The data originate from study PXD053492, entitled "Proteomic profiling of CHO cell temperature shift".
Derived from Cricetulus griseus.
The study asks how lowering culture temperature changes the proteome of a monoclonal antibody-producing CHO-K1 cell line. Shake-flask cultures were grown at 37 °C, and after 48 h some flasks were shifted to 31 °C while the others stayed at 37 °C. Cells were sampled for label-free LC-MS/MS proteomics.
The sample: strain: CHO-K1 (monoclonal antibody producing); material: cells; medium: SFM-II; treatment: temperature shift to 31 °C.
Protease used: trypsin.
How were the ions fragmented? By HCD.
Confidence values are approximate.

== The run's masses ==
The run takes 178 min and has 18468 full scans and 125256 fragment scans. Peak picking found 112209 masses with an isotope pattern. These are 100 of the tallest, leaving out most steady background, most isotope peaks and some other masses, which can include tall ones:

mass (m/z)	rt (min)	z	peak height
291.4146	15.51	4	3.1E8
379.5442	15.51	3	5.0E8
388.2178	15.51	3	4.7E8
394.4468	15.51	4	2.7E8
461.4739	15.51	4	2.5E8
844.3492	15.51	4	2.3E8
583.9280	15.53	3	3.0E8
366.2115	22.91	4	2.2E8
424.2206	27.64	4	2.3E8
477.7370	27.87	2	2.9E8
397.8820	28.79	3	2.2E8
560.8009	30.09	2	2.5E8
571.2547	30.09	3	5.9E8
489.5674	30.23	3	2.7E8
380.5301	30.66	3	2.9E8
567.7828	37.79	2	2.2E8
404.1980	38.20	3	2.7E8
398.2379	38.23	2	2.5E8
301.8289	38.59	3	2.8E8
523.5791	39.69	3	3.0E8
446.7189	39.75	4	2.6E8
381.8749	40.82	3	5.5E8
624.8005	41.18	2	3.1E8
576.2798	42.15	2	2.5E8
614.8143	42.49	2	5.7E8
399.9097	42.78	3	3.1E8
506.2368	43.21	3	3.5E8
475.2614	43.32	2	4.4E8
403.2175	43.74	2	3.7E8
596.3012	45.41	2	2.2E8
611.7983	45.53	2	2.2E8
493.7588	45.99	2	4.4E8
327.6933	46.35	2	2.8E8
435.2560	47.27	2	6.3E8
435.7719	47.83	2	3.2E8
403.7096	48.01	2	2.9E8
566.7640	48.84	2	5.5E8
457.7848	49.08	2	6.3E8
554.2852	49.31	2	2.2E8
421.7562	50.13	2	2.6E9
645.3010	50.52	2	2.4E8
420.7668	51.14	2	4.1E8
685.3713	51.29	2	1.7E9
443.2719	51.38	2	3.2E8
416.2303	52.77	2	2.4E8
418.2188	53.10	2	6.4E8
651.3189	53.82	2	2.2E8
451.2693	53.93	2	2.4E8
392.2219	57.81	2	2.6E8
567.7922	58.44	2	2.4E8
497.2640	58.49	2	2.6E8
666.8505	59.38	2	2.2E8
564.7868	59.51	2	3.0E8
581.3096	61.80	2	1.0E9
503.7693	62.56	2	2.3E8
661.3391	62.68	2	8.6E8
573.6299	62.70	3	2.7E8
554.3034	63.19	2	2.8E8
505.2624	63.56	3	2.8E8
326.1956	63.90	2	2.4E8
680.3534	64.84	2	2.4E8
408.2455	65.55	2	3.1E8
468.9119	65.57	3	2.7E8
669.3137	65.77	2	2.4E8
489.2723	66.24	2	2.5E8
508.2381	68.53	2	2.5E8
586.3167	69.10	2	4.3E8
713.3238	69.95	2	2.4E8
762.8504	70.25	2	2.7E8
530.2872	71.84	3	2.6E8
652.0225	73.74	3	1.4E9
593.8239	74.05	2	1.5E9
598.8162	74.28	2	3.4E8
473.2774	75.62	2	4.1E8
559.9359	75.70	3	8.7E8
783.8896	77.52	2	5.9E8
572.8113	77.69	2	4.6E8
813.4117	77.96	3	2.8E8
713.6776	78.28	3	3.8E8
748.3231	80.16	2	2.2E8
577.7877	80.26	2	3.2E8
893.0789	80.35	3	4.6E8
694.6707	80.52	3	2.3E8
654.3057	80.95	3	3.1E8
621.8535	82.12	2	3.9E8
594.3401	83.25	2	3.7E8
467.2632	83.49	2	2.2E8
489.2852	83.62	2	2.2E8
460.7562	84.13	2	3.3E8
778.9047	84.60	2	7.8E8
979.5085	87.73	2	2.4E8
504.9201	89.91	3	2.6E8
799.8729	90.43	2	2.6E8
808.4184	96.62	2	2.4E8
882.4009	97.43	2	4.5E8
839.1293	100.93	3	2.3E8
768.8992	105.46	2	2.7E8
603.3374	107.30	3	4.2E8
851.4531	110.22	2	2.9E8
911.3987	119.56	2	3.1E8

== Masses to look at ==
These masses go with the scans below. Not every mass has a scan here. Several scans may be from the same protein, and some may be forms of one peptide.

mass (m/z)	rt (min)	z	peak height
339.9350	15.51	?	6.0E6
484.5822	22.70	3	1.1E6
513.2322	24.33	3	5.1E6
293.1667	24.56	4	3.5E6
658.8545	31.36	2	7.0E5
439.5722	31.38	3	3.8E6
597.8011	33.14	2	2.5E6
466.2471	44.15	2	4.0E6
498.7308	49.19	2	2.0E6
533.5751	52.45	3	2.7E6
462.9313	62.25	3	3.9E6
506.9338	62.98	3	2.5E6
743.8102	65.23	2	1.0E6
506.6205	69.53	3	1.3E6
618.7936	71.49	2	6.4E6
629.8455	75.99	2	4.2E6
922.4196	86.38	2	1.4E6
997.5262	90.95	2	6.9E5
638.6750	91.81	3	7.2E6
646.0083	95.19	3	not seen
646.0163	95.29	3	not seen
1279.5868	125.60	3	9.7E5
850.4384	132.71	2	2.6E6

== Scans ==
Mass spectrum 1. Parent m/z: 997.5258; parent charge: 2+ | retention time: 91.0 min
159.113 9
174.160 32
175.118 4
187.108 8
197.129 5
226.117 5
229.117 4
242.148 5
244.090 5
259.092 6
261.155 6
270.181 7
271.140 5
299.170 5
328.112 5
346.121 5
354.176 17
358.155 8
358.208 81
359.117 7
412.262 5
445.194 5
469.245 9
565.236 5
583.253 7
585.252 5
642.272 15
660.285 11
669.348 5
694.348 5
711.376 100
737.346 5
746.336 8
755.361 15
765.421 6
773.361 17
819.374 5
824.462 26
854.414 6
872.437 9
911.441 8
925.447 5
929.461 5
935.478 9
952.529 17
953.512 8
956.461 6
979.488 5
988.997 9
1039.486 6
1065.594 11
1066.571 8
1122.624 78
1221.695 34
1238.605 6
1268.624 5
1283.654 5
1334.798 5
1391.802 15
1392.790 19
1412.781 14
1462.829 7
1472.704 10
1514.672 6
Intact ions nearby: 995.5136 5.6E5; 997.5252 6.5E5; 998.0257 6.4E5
Fragment assignments: 159.113 = a2+, 187.108 = b2+, 226.117 = internal PQ, 229.117 = internal VE, 242.148 = internal LQ, 259.092 = internal EE, 261.155 = y3+, 270.181 = internal GLV, 299.170 = internal GLQ, 354.176 = internal PQQ, 358.208 = y4+, 445.194 = b4+, 469.245 = y5-NH3+, 585.252 = b6-H2O+, 642.272 = b7-H2O+, 660.285 = b7+, 694.348 = y7-NH3+, 711.376 = y7+, 755.361 = b8-H2O+, 773.361 = b8+, 824.462 = y8+, 854.414 = b9-H2O+, 872.437 = b9+, 911.441 = b10-H2O+, 929.461 = b10+, 952.529 = y9+, 1065.594 = y10+, 1122.624 = y11+, 1221.695 = y12+, 1334.798 = y13+, 1391.802 = y14+, 1462.829 = y15+
Potential peptides:
  SVEESAGLVGLQLPQQPGGK	very strong

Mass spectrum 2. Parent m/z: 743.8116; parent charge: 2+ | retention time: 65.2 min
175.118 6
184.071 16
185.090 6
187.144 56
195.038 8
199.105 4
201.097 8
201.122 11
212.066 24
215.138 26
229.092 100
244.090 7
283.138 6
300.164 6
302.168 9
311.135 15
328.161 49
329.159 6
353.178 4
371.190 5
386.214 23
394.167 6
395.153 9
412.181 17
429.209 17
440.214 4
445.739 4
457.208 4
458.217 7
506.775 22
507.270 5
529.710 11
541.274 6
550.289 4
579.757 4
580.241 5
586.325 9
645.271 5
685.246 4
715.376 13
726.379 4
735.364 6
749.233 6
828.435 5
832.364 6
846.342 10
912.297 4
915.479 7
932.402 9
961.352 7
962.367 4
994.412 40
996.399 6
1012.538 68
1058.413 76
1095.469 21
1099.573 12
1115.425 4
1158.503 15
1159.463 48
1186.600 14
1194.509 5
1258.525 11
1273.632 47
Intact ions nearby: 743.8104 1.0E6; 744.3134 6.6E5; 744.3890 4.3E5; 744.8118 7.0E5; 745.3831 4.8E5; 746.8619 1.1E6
Fragment assignments: 201.097 = a2+, 201.122 = internal VT, 212.066 = b2-NH3+, 229.092 = b2+, 300.164 = a3+, 311.135 = b3-NH3+, 328.161 = b3+, 412.181 = b4-NH3+, 429.209 = b4+, 457.208 = y3+, 529.710 = y8++, 580.241 = y9++, 846.342 = y6+, 961.352 = y7+, 994.412 = y8-CH4SO+, 1058.413 = y8+, 1095.469 = y9-CH4SO+, 1159.463 = y9+, 1258.525 = y10+
Potential peptides:
  NNVTPDMEEM[+15.9949]YK	strong
Further peaks fit a co-eluting peptide: TISSSPSIESLPGGR, charge 2, m/z 744.39; its peaks: 175.118 = y1+, 215.138 = b2+, 302.168 = b3+, 386.214 = y4+, 586.325 = y6+, 715.376 = y7+, 1012.538 = y10+, 1099.573 = y11+, 1186.600 = y12+, 1273.632 = y13+

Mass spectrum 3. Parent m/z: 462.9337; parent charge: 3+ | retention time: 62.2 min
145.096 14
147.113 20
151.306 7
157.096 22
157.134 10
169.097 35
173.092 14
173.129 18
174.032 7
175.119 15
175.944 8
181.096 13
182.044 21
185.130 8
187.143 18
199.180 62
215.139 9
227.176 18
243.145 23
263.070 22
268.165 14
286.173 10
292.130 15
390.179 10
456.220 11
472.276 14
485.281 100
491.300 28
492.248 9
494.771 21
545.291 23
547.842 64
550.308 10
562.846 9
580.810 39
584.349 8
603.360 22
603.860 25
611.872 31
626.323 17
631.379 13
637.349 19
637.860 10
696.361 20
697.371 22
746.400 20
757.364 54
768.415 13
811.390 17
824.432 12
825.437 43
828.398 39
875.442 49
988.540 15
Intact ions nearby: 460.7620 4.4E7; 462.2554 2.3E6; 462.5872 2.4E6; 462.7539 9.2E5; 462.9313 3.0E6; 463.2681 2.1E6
Fragment assignments: 147.113 = y1+, 199.180 = a2+, 227.176 = b2+, 268.165 = internal LAT-H2O, 286.173 = internal LAT, 494.771 = y8++, 545.291 = y9++, 580.810 = y10++, 631.379 = y5+, 637.349 = y11++, 746.400 = y6+, 875.442 = y7+, 988.540 = y8+
Potential peptides:
  ILATIEDLDQKK	very strong

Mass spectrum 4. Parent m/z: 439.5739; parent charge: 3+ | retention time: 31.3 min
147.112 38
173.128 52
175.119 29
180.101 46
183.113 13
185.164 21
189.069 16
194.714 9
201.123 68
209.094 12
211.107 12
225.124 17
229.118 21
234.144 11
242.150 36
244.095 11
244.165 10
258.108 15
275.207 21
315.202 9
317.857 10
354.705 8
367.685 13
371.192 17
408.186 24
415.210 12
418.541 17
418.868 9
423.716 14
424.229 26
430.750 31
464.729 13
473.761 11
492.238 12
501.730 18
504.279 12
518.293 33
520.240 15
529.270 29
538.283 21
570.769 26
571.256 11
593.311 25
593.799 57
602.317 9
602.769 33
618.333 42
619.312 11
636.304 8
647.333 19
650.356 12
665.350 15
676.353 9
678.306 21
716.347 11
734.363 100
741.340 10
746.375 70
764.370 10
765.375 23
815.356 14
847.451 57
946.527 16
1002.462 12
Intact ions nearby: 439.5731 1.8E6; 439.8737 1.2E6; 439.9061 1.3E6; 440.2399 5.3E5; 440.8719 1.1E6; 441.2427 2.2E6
Fragment assignments: 147.112 = y1+, 225.124 = b2-NH3+, 242.150 = b2+, 275.207 = y2+, 367.685 = y6++, 371.192 = b3+, 424.229 = y7++, 473.761 = y8++, 518.293 = y4+, 538.283 = y9++, 593.311 = y10-H2O++, 593.799 = y10-NH3++, 602.317 = y10++, 647.333 = y5+, 716.347 = y6-H2O+, 734.363 = y6+, 847.451 = y7+, 946.527 = y8+
Potential peptides:
  LQEVLSENEKK	very strong

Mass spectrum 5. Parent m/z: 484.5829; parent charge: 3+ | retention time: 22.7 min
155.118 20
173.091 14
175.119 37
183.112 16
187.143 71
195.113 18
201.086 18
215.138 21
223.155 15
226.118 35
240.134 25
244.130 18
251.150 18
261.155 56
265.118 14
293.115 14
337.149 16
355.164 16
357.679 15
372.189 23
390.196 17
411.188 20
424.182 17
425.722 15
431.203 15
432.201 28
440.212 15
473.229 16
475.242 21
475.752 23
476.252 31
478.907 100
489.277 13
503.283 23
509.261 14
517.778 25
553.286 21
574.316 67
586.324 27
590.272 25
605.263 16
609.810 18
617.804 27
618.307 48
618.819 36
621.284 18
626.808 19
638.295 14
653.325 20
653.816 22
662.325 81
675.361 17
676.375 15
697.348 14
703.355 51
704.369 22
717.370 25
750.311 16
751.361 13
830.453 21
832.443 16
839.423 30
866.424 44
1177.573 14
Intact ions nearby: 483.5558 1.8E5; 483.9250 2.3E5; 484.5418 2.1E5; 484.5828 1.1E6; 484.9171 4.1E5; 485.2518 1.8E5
Fragment assignments: 173.091 = internal AE-CO, 183.112 = b2-NH3+, 201.086 = internal AE, 244.130 = y2-NH3+, 261.155 = y2+, 265.118 = internal YE-CO, 293.115 = internal YE, 372.189 = y3-H2O+, 390.196 = y3+, 431.203 = b7-NH3++, 440.212 = b4-H2O+, 475.242 = b8++, 478.907 = precursor-NH3+++, 503.283 = y4+, 553.286 = y9-H2O++, 574.316 = y5+, 586.324 = b5+, 617.804 = y10-H2O++, 626.808 = y10++, 653.325 = b11++, 653.816 = y11-NH3++, 662.325 = y11++, 703.355 = y6+, 866.424 = y7+
Potential peptides:
  KAEEKYEALENK	very strong

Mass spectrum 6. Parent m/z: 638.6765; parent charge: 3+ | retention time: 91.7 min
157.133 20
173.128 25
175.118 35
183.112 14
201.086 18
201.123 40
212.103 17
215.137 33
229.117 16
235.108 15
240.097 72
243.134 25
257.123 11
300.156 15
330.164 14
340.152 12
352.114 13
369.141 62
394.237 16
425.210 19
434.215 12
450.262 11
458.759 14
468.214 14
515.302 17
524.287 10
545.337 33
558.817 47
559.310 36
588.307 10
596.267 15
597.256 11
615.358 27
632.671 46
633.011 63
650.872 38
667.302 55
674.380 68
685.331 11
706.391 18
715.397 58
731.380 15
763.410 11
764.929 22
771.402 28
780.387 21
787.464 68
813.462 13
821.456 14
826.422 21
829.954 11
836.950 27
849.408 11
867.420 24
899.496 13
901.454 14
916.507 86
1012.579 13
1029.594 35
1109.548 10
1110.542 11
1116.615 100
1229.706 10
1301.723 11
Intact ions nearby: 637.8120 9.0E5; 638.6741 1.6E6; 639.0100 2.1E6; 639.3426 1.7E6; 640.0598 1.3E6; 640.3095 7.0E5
Fragment assignments: 173.128 = internal IS-CO, 175.118 = y1+, 183.112 = internal IS-H2O, 201.086 = internal EA, 201.123 = internal IS, 215.137 = internal LE-CO, 229.117 = internal EV, 240.097 = b2-NH3+, 243.134 = internal LE, 257.123 = b2+, 300.156 = internal VEA, 330.164 = internal SLE, 369.141 = b3-NH3+, 394.237 = y6++, 458.759 = y7++, 468.214 = b4-NH3+, 515.302 = y8++, 545.337 = y4+, 558.817 = y9++, 596.267 = b5-H2O+, 597.256 = b5-NH3+, 615.358 = y10++, 632.671 = precursor-H2O+++, 633.011 = precursor-H2O+++ isotope, 650.872 = y11++, 667.302 = b6-H2O+, 674.380 = y5+, 706.391 = y12-H2O++, 715.397 = y12++, 764.929 = y13++, 780.387 = b7-H2O+, 787.464 = y6+, 867.420 = b8-H2O+, 916.507 = y7+, 1012.579 = y8-NH3+, 1029.594 = y8+, 1109.548 = b10-H2O+, 1110.542 = b10-NH3+, 1116.615 = y9+, 1229.706 = y10+
Potential peptides:
  QQEVEAISLELEELKR	very strong

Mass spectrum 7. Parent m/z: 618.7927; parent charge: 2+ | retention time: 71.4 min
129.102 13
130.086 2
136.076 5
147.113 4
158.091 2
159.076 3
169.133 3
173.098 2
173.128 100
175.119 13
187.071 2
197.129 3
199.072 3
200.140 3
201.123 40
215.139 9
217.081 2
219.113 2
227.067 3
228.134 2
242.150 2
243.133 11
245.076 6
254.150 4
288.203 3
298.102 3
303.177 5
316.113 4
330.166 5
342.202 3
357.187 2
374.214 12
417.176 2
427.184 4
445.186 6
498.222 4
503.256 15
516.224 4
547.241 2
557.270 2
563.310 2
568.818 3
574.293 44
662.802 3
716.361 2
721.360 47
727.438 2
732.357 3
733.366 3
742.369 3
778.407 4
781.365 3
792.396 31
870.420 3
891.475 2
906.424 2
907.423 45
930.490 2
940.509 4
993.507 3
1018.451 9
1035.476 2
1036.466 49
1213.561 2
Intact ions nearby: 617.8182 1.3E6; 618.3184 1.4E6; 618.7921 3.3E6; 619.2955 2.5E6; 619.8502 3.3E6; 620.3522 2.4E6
Fragment assignments: 158.091 = y1-NH3+, 159.076 = internal DA-CO, 173.128 = a2+, 175.119 = y1+, 187.071 = internal DA, 201.123 = b2+, 215.139 = internal LE-CO, 217.081 = internal ED-CO, 219.113 = internal AF, 227.067 = internal ED-H2O, 243.133 = internal LE, 245.076 = internal ED, 298.102 = internal EDA-H2O, 303.177 = y2+, 316.113 = internal EDA, 330.166 = b3+, 357.187 = y3-NH3+, 374.214 = y3+, 427.184 = b4-H2O+, 498.222 = b5-H2O+, 503.256 = y4+, 516.224 = b5+, 557.270 = y5-NH3+, 574.293 = y5+, 721.360 = y6+, 792.396 = y7+, 907.423 = y8+, 1018.451 = y9-H2O+, 1036.466 = y9+
Potential peptides:
  SLEDAFAEAQR	very strong

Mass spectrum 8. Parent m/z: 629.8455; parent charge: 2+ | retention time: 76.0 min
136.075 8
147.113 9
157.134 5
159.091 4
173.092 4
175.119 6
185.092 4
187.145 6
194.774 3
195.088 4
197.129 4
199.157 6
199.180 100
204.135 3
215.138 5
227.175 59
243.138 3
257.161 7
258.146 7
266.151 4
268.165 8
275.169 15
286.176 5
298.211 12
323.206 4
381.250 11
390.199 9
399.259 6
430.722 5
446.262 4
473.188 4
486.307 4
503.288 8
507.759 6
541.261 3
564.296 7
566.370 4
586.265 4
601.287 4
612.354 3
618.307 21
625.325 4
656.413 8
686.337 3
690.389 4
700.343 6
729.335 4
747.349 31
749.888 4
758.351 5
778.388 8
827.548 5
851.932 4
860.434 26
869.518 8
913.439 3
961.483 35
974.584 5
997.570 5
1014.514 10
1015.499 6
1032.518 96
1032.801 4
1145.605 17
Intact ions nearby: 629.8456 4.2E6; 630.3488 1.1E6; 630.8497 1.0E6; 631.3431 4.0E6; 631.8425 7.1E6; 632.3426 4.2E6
Compared with scan 3, the neutral mass is about 128.10 Da lighter. Shared peaks include scan 3's b2+ and y1+. Moved by the same mass, divided by the ion's charge: that scan's y6+ to 618.307 (y5+ here), y7+ to 747.349 (y6+ here), y8+ to 860.434 (y7+ here), y8++ to 430.722 (y7++ here).
Fragment assignments: 147.113 = y1+, 173.092 = internal AT, 187.145 = internal TI-CO, 197.129 = internal TI-H2O, 199.180 = a2+, 215.138 = internal TI, 227.175 = b2+, 257.161 = y2-H2O+, 258.146 = y2-NH3+, 268.165 = internal LAT-H2O, 275.169 = y2+, 286.176 = internal LAT, 298.211 = b3+, 381.250 = b4-H2O+, 390.199 = y3+, 399.259 = b4+, 430.722 = y7++, 473.188 = internal EDLD, 507.759 = y9-H2O++, 564.296 = y10-H2O++, 601.287 = y5-NH3+, 618.307 = y5+, 729.335 = y6-H2O+, 747.349 = y6+, 860.434 = y7+, 961.483 = y8+, 1014.514 = y9-H2O+, 1015.499 = y9-NH3+, 1032.518 = y9+, 1145.605 = y10+
Potential peptides:
  ILATIEDLDQK	very strong

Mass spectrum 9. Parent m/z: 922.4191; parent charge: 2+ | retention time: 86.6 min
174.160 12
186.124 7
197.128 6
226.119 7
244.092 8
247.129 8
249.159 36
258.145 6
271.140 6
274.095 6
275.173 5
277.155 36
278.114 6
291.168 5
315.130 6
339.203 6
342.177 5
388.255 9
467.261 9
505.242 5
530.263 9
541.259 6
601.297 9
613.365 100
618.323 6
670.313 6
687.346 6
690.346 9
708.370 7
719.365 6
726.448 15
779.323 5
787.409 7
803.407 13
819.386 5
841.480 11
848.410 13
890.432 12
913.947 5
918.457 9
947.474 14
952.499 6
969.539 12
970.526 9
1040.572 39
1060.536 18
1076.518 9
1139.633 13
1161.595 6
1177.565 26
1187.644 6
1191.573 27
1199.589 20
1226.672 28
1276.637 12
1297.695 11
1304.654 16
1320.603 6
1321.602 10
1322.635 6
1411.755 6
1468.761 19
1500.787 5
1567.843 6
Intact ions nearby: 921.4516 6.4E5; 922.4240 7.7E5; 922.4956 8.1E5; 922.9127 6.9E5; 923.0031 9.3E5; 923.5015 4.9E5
Fragment assignments: 247.129 = y2+, 249.159 = a2+, 277.155 = b2+, 690.346 = b6+, 819.386 = b7+, 918.457 = b8+, 1076.518 = b10+, 1320.603 = b12+
Potential peptides:
  IYEGQVEVTGDEYNVE	strong

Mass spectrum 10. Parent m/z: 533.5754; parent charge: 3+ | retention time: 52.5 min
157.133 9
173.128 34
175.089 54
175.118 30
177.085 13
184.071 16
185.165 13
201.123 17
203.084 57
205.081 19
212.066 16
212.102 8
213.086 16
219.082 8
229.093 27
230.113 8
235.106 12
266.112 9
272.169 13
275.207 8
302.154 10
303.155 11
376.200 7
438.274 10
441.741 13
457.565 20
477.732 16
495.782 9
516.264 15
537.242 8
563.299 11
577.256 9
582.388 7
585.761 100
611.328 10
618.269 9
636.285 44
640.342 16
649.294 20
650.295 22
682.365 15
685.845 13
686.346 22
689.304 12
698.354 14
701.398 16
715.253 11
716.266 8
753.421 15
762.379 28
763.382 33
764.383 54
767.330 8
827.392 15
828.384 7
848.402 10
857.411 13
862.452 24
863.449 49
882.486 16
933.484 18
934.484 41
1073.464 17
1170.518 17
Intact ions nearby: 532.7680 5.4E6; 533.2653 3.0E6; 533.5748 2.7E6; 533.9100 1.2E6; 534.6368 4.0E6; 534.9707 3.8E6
Relative to scan 2, this peptide measures about 112.10 Da heavier. Shared peaks include scan 2's b2+. Shifted by that mass, divided by the ion's charge: scan 2's y7+ to 1073.464 (y8+ here), y8+ to 1170.518 (y9+ here), y8++ to 585.761 (y9++ here), y9++ to 636.285 (y10++ here).
Fragment assignments: 212.066 = b2-NH3+, 229.093 = b2+, 275.207 = y2+, 438.274 = y3+, 585.761 = y9++, 636.285 = y10++, 698.354 = y5+, 827.392 = y6+, 1073.464 = y8+, 1170.518 = y9+
Potential peptides:
  NNVTPDMEEMYKK	very strong

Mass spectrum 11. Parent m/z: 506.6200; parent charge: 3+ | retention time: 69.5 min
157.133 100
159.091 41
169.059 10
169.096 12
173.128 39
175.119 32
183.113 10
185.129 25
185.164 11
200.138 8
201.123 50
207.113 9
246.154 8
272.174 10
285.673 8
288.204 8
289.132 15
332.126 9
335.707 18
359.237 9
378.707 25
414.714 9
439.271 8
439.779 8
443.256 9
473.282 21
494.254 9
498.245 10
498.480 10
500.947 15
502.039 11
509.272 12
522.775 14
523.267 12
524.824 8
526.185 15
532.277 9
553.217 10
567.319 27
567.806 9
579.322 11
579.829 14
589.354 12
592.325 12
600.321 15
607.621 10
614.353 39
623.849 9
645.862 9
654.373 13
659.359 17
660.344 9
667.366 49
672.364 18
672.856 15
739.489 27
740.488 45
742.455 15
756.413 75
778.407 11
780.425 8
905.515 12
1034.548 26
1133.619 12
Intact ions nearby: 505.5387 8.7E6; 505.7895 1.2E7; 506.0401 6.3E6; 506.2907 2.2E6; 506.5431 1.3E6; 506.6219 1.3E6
Fragment assignments: 157.133 = a2+, 185.129 = b2+, 500.947 = precursor-NH3+++, 509.272 = y8-NH3++, 567.319 = y9++, 614.353 = y5+, 623.849 = y10++, 667.366 = y11++, 742.455 = y6+, 905.515 = y7+, 1034.548 = y8+, 1133.619 = y9+
Potential peptides:
  ALSLVEYKPELQK	very strong

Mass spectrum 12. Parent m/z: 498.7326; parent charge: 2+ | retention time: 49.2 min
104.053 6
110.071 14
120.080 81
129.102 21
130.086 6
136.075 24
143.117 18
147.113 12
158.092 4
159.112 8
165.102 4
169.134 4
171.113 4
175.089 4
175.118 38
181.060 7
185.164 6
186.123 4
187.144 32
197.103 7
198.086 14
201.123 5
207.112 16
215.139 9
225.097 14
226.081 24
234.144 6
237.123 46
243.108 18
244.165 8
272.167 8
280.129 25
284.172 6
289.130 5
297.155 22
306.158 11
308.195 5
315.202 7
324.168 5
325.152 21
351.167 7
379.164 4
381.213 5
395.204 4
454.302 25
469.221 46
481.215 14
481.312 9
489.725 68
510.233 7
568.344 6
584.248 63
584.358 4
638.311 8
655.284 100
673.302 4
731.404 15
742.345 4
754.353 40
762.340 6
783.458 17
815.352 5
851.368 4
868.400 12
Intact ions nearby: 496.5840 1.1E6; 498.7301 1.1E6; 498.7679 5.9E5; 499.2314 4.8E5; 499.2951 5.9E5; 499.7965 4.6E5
Fragment assignments: 104.053 = imm. M, 136.075 = imm. Y, 143.117 = internal VA-CO, 158.092 = y1-NH3+, 171.113 = internal VA, 175.118 = y1+, 225.097 = b2-H2O+, 226.081 = b2-NH3+, 243.108 = b2+, 289.130 = y2-NH3+, 306.158 = y2+, 324.168 = b3-H2O+, 325.152 = b3-NH3+, 395.204 = b4-H2O+, 469.221 = y3+, 489.725 = precursor-H2O++, 510.233 = b5-H2O+, 584.248 = y4+, 655.284 = y5+, 754.353 = y6+, 851.368 = y7-NH3+, 868.400 = y7+
Potential peptides:
  QNVADYMR	very strong

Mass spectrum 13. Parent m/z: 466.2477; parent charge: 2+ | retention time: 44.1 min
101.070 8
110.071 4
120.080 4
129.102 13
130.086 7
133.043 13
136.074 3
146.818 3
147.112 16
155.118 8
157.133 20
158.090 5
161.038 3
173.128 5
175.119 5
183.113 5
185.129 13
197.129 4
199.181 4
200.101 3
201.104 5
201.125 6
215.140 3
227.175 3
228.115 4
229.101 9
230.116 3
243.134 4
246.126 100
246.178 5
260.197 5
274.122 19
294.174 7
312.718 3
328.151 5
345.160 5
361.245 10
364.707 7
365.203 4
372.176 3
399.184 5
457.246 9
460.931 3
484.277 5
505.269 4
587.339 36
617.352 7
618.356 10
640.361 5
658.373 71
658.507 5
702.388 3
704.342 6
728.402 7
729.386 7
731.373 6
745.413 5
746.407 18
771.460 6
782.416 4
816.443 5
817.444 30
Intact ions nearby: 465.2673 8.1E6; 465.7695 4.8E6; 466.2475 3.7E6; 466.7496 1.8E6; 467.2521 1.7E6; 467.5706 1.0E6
Fragment assignments: 129.102 = y1-H2O+, 130.086 = y1-NH3+, 133.043 = a1+, 147.112 = y1+, 157.133 = internal IA-CO, 185.129 = internal IA, 197.129 = internal TL-H2O, 215.140 = internal TL, 246.126 = a2+, 260.197 = y2+, 274.122 = b2+, 294.174 = y5++, 328.151 = internal PET, 345.160 = b3+, 361.245 = y3+, 399.184 = internal APET, 457.246 = precursor-H2O++, 587.339 = y5+, 640.361 = y6-H2O+, 658.373 = y6+, 771.460 = y7+
Potential peptides:
  C[+57.0215]IAPETLK	very strong

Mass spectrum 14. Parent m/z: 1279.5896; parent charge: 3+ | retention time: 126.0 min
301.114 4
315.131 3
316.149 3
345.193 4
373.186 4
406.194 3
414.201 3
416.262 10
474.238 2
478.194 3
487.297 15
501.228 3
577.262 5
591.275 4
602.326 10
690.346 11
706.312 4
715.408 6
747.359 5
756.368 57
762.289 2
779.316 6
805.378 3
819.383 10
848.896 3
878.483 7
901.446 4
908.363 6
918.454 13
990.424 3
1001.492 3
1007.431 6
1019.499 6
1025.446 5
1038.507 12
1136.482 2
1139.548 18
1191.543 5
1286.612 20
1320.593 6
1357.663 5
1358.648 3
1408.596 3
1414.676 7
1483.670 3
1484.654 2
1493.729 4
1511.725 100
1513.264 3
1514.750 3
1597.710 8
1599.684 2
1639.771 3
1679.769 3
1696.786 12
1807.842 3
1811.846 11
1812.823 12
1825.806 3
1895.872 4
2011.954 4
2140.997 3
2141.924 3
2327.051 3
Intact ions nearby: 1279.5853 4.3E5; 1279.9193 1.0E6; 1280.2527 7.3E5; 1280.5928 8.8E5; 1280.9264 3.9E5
Against scan 9, the neutral mass is about 1992.92 Da heavier. Recurring here: scan 9's b6+, b7+, b8+ and b12+.
Fragment assignments: 301.114 = internal DGQ, 315.131 = internal EGQ, 316.149 = internal VES, 373.186 = internal PGAF, 406.194 = b3+, 414.201 = internal EGQV, 416.262 = y4+, 478.194 = internal YEGQ, 487.297 = y5+, 591.275 = b5+, 602.326 = y6+, 690.346 = b6+, 715.408 = y7+, 747.359 = y14-H2O++, 756.368 = y14++, 819.383 = b7+, 848.896 = y16++, 878.483 = y8+, 901.446 = b8-NH3+, 918.454 = b8+, 1001.492 = b9-H2O+, 1019.499 = b9+, 1038.507 = y9+, 1139.548 = y10+, 1191.543 = b11+, 1286.612 = y11+, 1320.593 = b12+, 1357.663 = y12+, 1414.676 = y13+, 1483.670 = b13+, 1493.729 = y14-H2O+, 1511.725 = y14+, 1597.710 = b14+, 1639.771 = y15+, 1679.769 = b15-NH3+, 1696.786 = b15+, 1811.846 = y17+, 1825.806 = b16+, 2011.954 = y19+, 2140.997 = b19+
Potential peptides:
  IYEGQVEVTGDEYNVESIDGQPGAFTC[+57.0215]YLDAGLAR	very strong

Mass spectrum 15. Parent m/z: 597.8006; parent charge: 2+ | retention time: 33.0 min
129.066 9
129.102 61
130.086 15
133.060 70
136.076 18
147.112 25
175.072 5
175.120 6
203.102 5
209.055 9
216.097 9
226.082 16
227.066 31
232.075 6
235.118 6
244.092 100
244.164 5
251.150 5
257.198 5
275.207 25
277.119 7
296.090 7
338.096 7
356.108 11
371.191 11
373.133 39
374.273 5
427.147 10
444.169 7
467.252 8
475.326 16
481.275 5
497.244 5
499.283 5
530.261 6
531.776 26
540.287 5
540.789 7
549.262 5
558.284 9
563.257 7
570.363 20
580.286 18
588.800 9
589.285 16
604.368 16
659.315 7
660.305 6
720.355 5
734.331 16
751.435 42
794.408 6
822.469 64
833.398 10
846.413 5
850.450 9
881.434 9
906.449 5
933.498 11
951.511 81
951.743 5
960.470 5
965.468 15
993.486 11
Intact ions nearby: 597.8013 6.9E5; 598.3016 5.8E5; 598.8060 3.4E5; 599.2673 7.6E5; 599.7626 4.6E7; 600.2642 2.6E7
Fragment assignments: 129.102 = y1-H2O+, 130.086 = y1-NH3+, 147.112 = y1+, 216.097 = a2+, 226.082 = b2-H2O+, 227.066 = b2-NH3+, 244.092 = b2+, 257.198 = y2-H2O+, 275.207 = y2+, 277.119 = internal FE, 356.108 = b3-NH3+, 373.133 = b3+, 374.273 = y3+, 427.147 = b4-NH3+, 444.169 = b4+, 467.252 = y8-H2O++, 475.326 = y4+, 531.776 = y9-NH3++, 540.287 = y9++, 540.789 = y9++ isotope, 588.800 = precursor-H2O++, 589.285 = precursor-NH3++, 604.368 = y5+, 751.435 = y6+, 822.469 = y7+, 933.498 = y8-H2O+, 951.511 = y8+
Potential peptides:
  DQEAFETVKK	very strong

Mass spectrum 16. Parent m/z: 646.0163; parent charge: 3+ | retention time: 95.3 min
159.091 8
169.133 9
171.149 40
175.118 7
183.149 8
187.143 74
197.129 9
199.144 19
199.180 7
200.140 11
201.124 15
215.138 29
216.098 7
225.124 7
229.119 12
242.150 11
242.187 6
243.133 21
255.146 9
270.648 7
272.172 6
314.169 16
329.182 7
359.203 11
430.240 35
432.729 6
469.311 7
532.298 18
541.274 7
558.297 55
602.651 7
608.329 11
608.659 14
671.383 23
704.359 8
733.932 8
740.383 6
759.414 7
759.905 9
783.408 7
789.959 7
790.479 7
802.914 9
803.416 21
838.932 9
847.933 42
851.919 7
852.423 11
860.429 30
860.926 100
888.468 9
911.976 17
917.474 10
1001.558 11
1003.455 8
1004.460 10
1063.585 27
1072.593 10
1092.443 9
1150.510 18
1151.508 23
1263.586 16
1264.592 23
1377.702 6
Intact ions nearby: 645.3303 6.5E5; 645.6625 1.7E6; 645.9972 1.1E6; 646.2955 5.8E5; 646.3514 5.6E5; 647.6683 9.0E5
Fragment assignments: 242.187 = b2+, 432.729 = b7++, 759.414 = y7+, 783.408 = y14++, 838.932 = b15++, 847.933 = y15++, 888.468 = y8+, 911.976 = y16++, 917.474 = b8-H2O+, 1001.558 = y9+, 1072.593 = y10+
Potential peptides:
  IKENELHALEEELAGLK	strong
Further peaks fit a co-eluting peptide: TLDSWRDEFLIQASPR, charge 3, m/z 645.33; its peaks: 175.118 = y1+, 215.138 = b2+, 272.172 = y2+, 359.203 = y3+, 430.240 = y4+, 558.297 = y5+, 671.383 = y6+, 1150.510 = b9+

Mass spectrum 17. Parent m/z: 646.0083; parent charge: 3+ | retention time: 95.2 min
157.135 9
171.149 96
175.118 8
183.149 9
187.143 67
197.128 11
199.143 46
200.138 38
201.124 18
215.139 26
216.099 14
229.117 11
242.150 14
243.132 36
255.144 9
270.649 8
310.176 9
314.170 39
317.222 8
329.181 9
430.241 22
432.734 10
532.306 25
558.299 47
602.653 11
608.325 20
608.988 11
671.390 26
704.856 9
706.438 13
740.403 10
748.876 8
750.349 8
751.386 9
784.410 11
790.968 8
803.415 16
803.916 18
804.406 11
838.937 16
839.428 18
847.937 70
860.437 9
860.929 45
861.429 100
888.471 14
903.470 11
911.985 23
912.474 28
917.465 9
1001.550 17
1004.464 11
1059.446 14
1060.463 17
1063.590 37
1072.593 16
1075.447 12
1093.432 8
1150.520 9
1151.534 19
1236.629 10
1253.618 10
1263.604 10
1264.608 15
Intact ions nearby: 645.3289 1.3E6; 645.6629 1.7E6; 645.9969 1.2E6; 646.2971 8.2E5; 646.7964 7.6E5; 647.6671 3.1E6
Same precursor as scan 16 and at about the same time. Recurring here: that scan's b7++, b15++, y8+, y9+, y10+, y15++ and y16++.
Fragment assignments: 317.222 = y3+, 432.734 = b7++, 608.325 = y16+++, 838.937 = b15++, 839.428 = y15-NH3++, 847.937 = y15++, 888.471 = y8+, 903.470 = y16-NH3++, 911.985 = y16++, 1001.550 = y9+, 1072.593 = y10+
Potential peptides:
  IKENELHALEEELAGLK	strong
Further peaks fit a co-eluting peptide: TLDSWRDEFLIQASPR, charge 3, m/z 645.32; its peaks: 175.118 = y1+, 215.139 = b2+, 430.241 = y4+, 558.299 = y5+, 671.390 = y6+, 1150.520 = b9+, 1263.604 = b10+

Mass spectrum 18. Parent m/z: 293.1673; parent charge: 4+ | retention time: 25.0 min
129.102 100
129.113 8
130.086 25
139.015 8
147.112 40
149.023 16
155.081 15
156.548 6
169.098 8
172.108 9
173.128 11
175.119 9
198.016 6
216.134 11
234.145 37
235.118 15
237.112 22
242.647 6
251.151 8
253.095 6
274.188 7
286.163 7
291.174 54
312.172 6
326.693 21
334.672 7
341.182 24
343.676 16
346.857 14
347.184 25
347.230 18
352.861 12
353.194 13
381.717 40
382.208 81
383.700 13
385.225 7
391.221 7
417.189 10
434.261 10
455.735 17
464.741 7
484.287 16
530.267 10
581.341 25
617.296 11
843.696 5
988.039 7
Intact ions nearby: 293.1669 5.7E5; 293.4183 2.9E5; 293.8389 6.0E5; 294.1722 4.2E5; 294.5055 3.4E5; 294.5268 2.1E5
Fragment assignments: 129.102 = y1-H2O+, 130.086 = y1-NH3+, 147.112 = y1+, 216.134 = y2-H2O+, 234.145 = y2+, 286.163 = y5++, 334.672 = y6-H2O++, 343.676 = y6++, 347.230 = y3+, 352.861 = y9+++, 353.194 = y9+++ isotope, 434.261 = y4+, 455.735 = y8-H2O++, 464.741 = y8++
Potential peptides:
  IKELDHSISK	very strong

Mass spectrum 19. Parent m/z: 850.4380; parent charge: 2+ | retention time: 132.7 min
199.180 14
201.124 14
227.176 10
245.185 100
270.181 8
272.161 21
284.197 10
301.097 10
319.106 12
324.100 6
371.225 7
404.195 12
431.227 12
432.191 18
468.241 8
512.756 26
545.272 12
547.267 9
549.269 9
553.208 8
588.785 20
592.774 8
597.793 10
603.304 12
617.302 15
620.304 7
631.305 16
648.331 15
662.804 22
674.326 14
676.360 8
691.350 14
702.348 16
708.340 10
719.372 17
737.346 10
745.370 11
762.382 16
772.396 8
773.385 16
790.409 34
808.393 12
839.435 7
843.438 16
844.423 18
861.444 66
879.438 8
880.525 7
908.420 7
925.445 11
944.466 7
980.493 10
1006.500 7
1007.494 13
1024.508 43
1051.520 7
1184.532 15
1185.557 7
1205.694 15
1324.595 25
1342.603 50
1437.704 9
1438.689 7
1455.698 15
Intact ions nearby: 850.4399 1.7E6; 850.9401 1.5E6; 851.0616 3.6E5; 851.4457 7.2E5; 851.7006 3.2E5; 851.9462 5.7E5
Fragment assignments: 227.176 = y2-H2O+, 245.185 = y2+, 270.181 = b3+, 272.161 = internal GLT, 284.197 = internal GLL, 301.097 = internal C[+57.0215]TG-H2O, 319.106 = internal C[+57.0215]TG, 324.100 = internal YC[+57.0215], 371.225 = b4+, 432.191 = internal C[+57.0215]TGL, 468.241 = b5-NH3+, 631.305 = b6-NH3+, 648.331 = b6+, 676.360 = y6+, 702.348 = b7-NH3+, 719.372 = b7+, 772.396 = b8-H2O+, 773.385 = b8-NH3+, 790.409 = b8+, 839.435 = y7+, 843.438 = b9-H2O+, 844.423 = b9-NH3+, 861.444 = b9+, 1006.500 = b10-H2O+, 1007.494 = b10-NH3+, 1024.508 = b10+, 1184.532 = b11+, 1324.595 = b13-H2O+, 1342.603 = b13+, 1437.704 = b14-H2O+, 1438.689 = b14-NH3+, 1455.698 = b14+
Potential peptides:
  VGLTNYAAAYC[+57.0215]TGLLL	very strong

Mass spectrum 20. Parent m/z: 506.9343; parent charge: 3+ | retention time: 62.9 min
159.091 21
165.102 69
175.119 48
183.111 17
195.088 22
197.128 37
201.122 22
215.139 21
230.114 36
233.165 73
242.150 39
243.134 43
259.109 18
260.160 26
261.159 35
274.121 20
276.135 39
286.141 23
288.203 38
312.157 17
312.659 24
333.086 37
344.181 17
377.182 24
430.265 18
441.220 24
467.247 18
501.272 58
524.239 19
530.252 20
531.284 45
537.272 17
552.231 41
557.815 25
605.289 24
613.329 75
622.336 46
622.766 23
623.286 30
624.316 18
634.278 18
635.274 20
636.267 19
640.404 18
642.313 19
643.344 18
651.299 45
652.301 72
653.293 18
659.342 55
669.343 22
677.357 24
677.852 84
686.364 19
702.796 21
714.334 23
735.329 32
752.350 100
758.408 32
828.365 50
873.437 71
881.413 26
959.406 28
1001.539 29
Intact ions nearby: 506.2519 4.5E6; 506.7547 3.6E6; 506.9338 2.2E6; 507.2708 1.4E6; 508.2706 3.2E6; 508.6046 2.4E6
Fragment assignments: 175.119 = y1+, 259.109 = b2-NH3+, 276.135 = b2+, 288.203 = y2+, 377.182 = a3+, 501.272 = y8++, 531.284 = y4+, 557.815 = y9++, 613.329 = y10-H2O++, 622.336 = y10++, 642.313 = y5-NH3+, 659.342 = y5+, 677.357 = y11-H2O++, 677.852 = y11-NH3++, 686.364 = y11++, 758.408 = y6+, 873.437 = y7+, 1001.539 = y8+
Potential peptides:
  FQELKDVQNELR	very strong

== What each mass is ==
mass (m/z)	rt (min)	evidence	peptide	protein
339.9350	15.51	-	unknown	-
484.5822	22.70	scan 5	KAEEKYEALENK	Smc2
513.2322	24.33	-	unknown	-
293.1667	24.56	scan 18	IKELDHSISK	Smc2
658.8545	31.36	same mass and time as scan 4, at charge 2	LQEVLSENEKK	Smc2
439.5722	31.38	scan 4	LQEVLSENEKK	Smc2
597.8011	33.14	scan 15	DQEAFETVKK	Smc2
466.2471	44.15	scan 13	C[+57.0215]IAPETLK	Smc2
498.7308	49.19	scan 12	QNVADYMR	Rpl5
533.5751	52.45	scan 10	NNVTPDMEEMYKK	a variant or close relative of Rpl5
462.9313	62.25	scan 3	ILATIEDLDQKK	Smc2
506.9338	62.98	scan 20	FQELKDVQNELR	Smc2
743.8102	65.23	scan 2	NNVTPDMEEM[+15.9949]YK	a variant or close relative of Rpl5
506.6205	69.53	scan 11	ALSLVEYKPELQK	Smc2
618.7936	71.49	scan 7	SLEDAFAEAQR	Smc2
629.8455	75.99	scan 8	ILATIEDLDQK	Smc2
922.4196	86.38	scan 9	IYEGQVEVTGDEYNVE	Rpl5
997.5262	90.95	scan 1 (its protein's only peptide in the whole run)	SVEESAGLVGLQLPQQPGGK	Fmc1 (rests on one peptide)
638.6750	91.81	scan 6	QQEVEAISLELEELKR	Smc2
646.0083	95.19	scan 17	IKENELHALEEELAGLK	Smc2
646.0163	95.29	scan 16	IKENELHALEEELAGLK	Smc2
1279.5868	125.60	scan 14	IYEGQVEVTGDEYNVESIDGQPGAFTC[+57.0215]YLDAGLAR	Rpl5
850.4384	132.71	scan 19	VGLTNYAAAYC[+57.0215]TGLLL	Rpl5

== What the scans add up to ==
- Scans 2, 9, 10, 12, 14 and 19: 6 peptides of Large ribosomal subunit protein uL18 (Rpl5, A0A3L7HAC5) or of its close relatives.
- Scans 3, 4, 5, 6, 7, 8, 11, 13, 15, 16, 17, 18 and 20: 12 peptides of Structural maintenance of chromosomes protein (Smc2, A0A9J7JAN7). These scans cover residues 263-273, 298-308, 447-456, 585-592, 606-618, 678-706, 768-779, 816-831, 910-919 and 1015-1026 of its 1191 residues.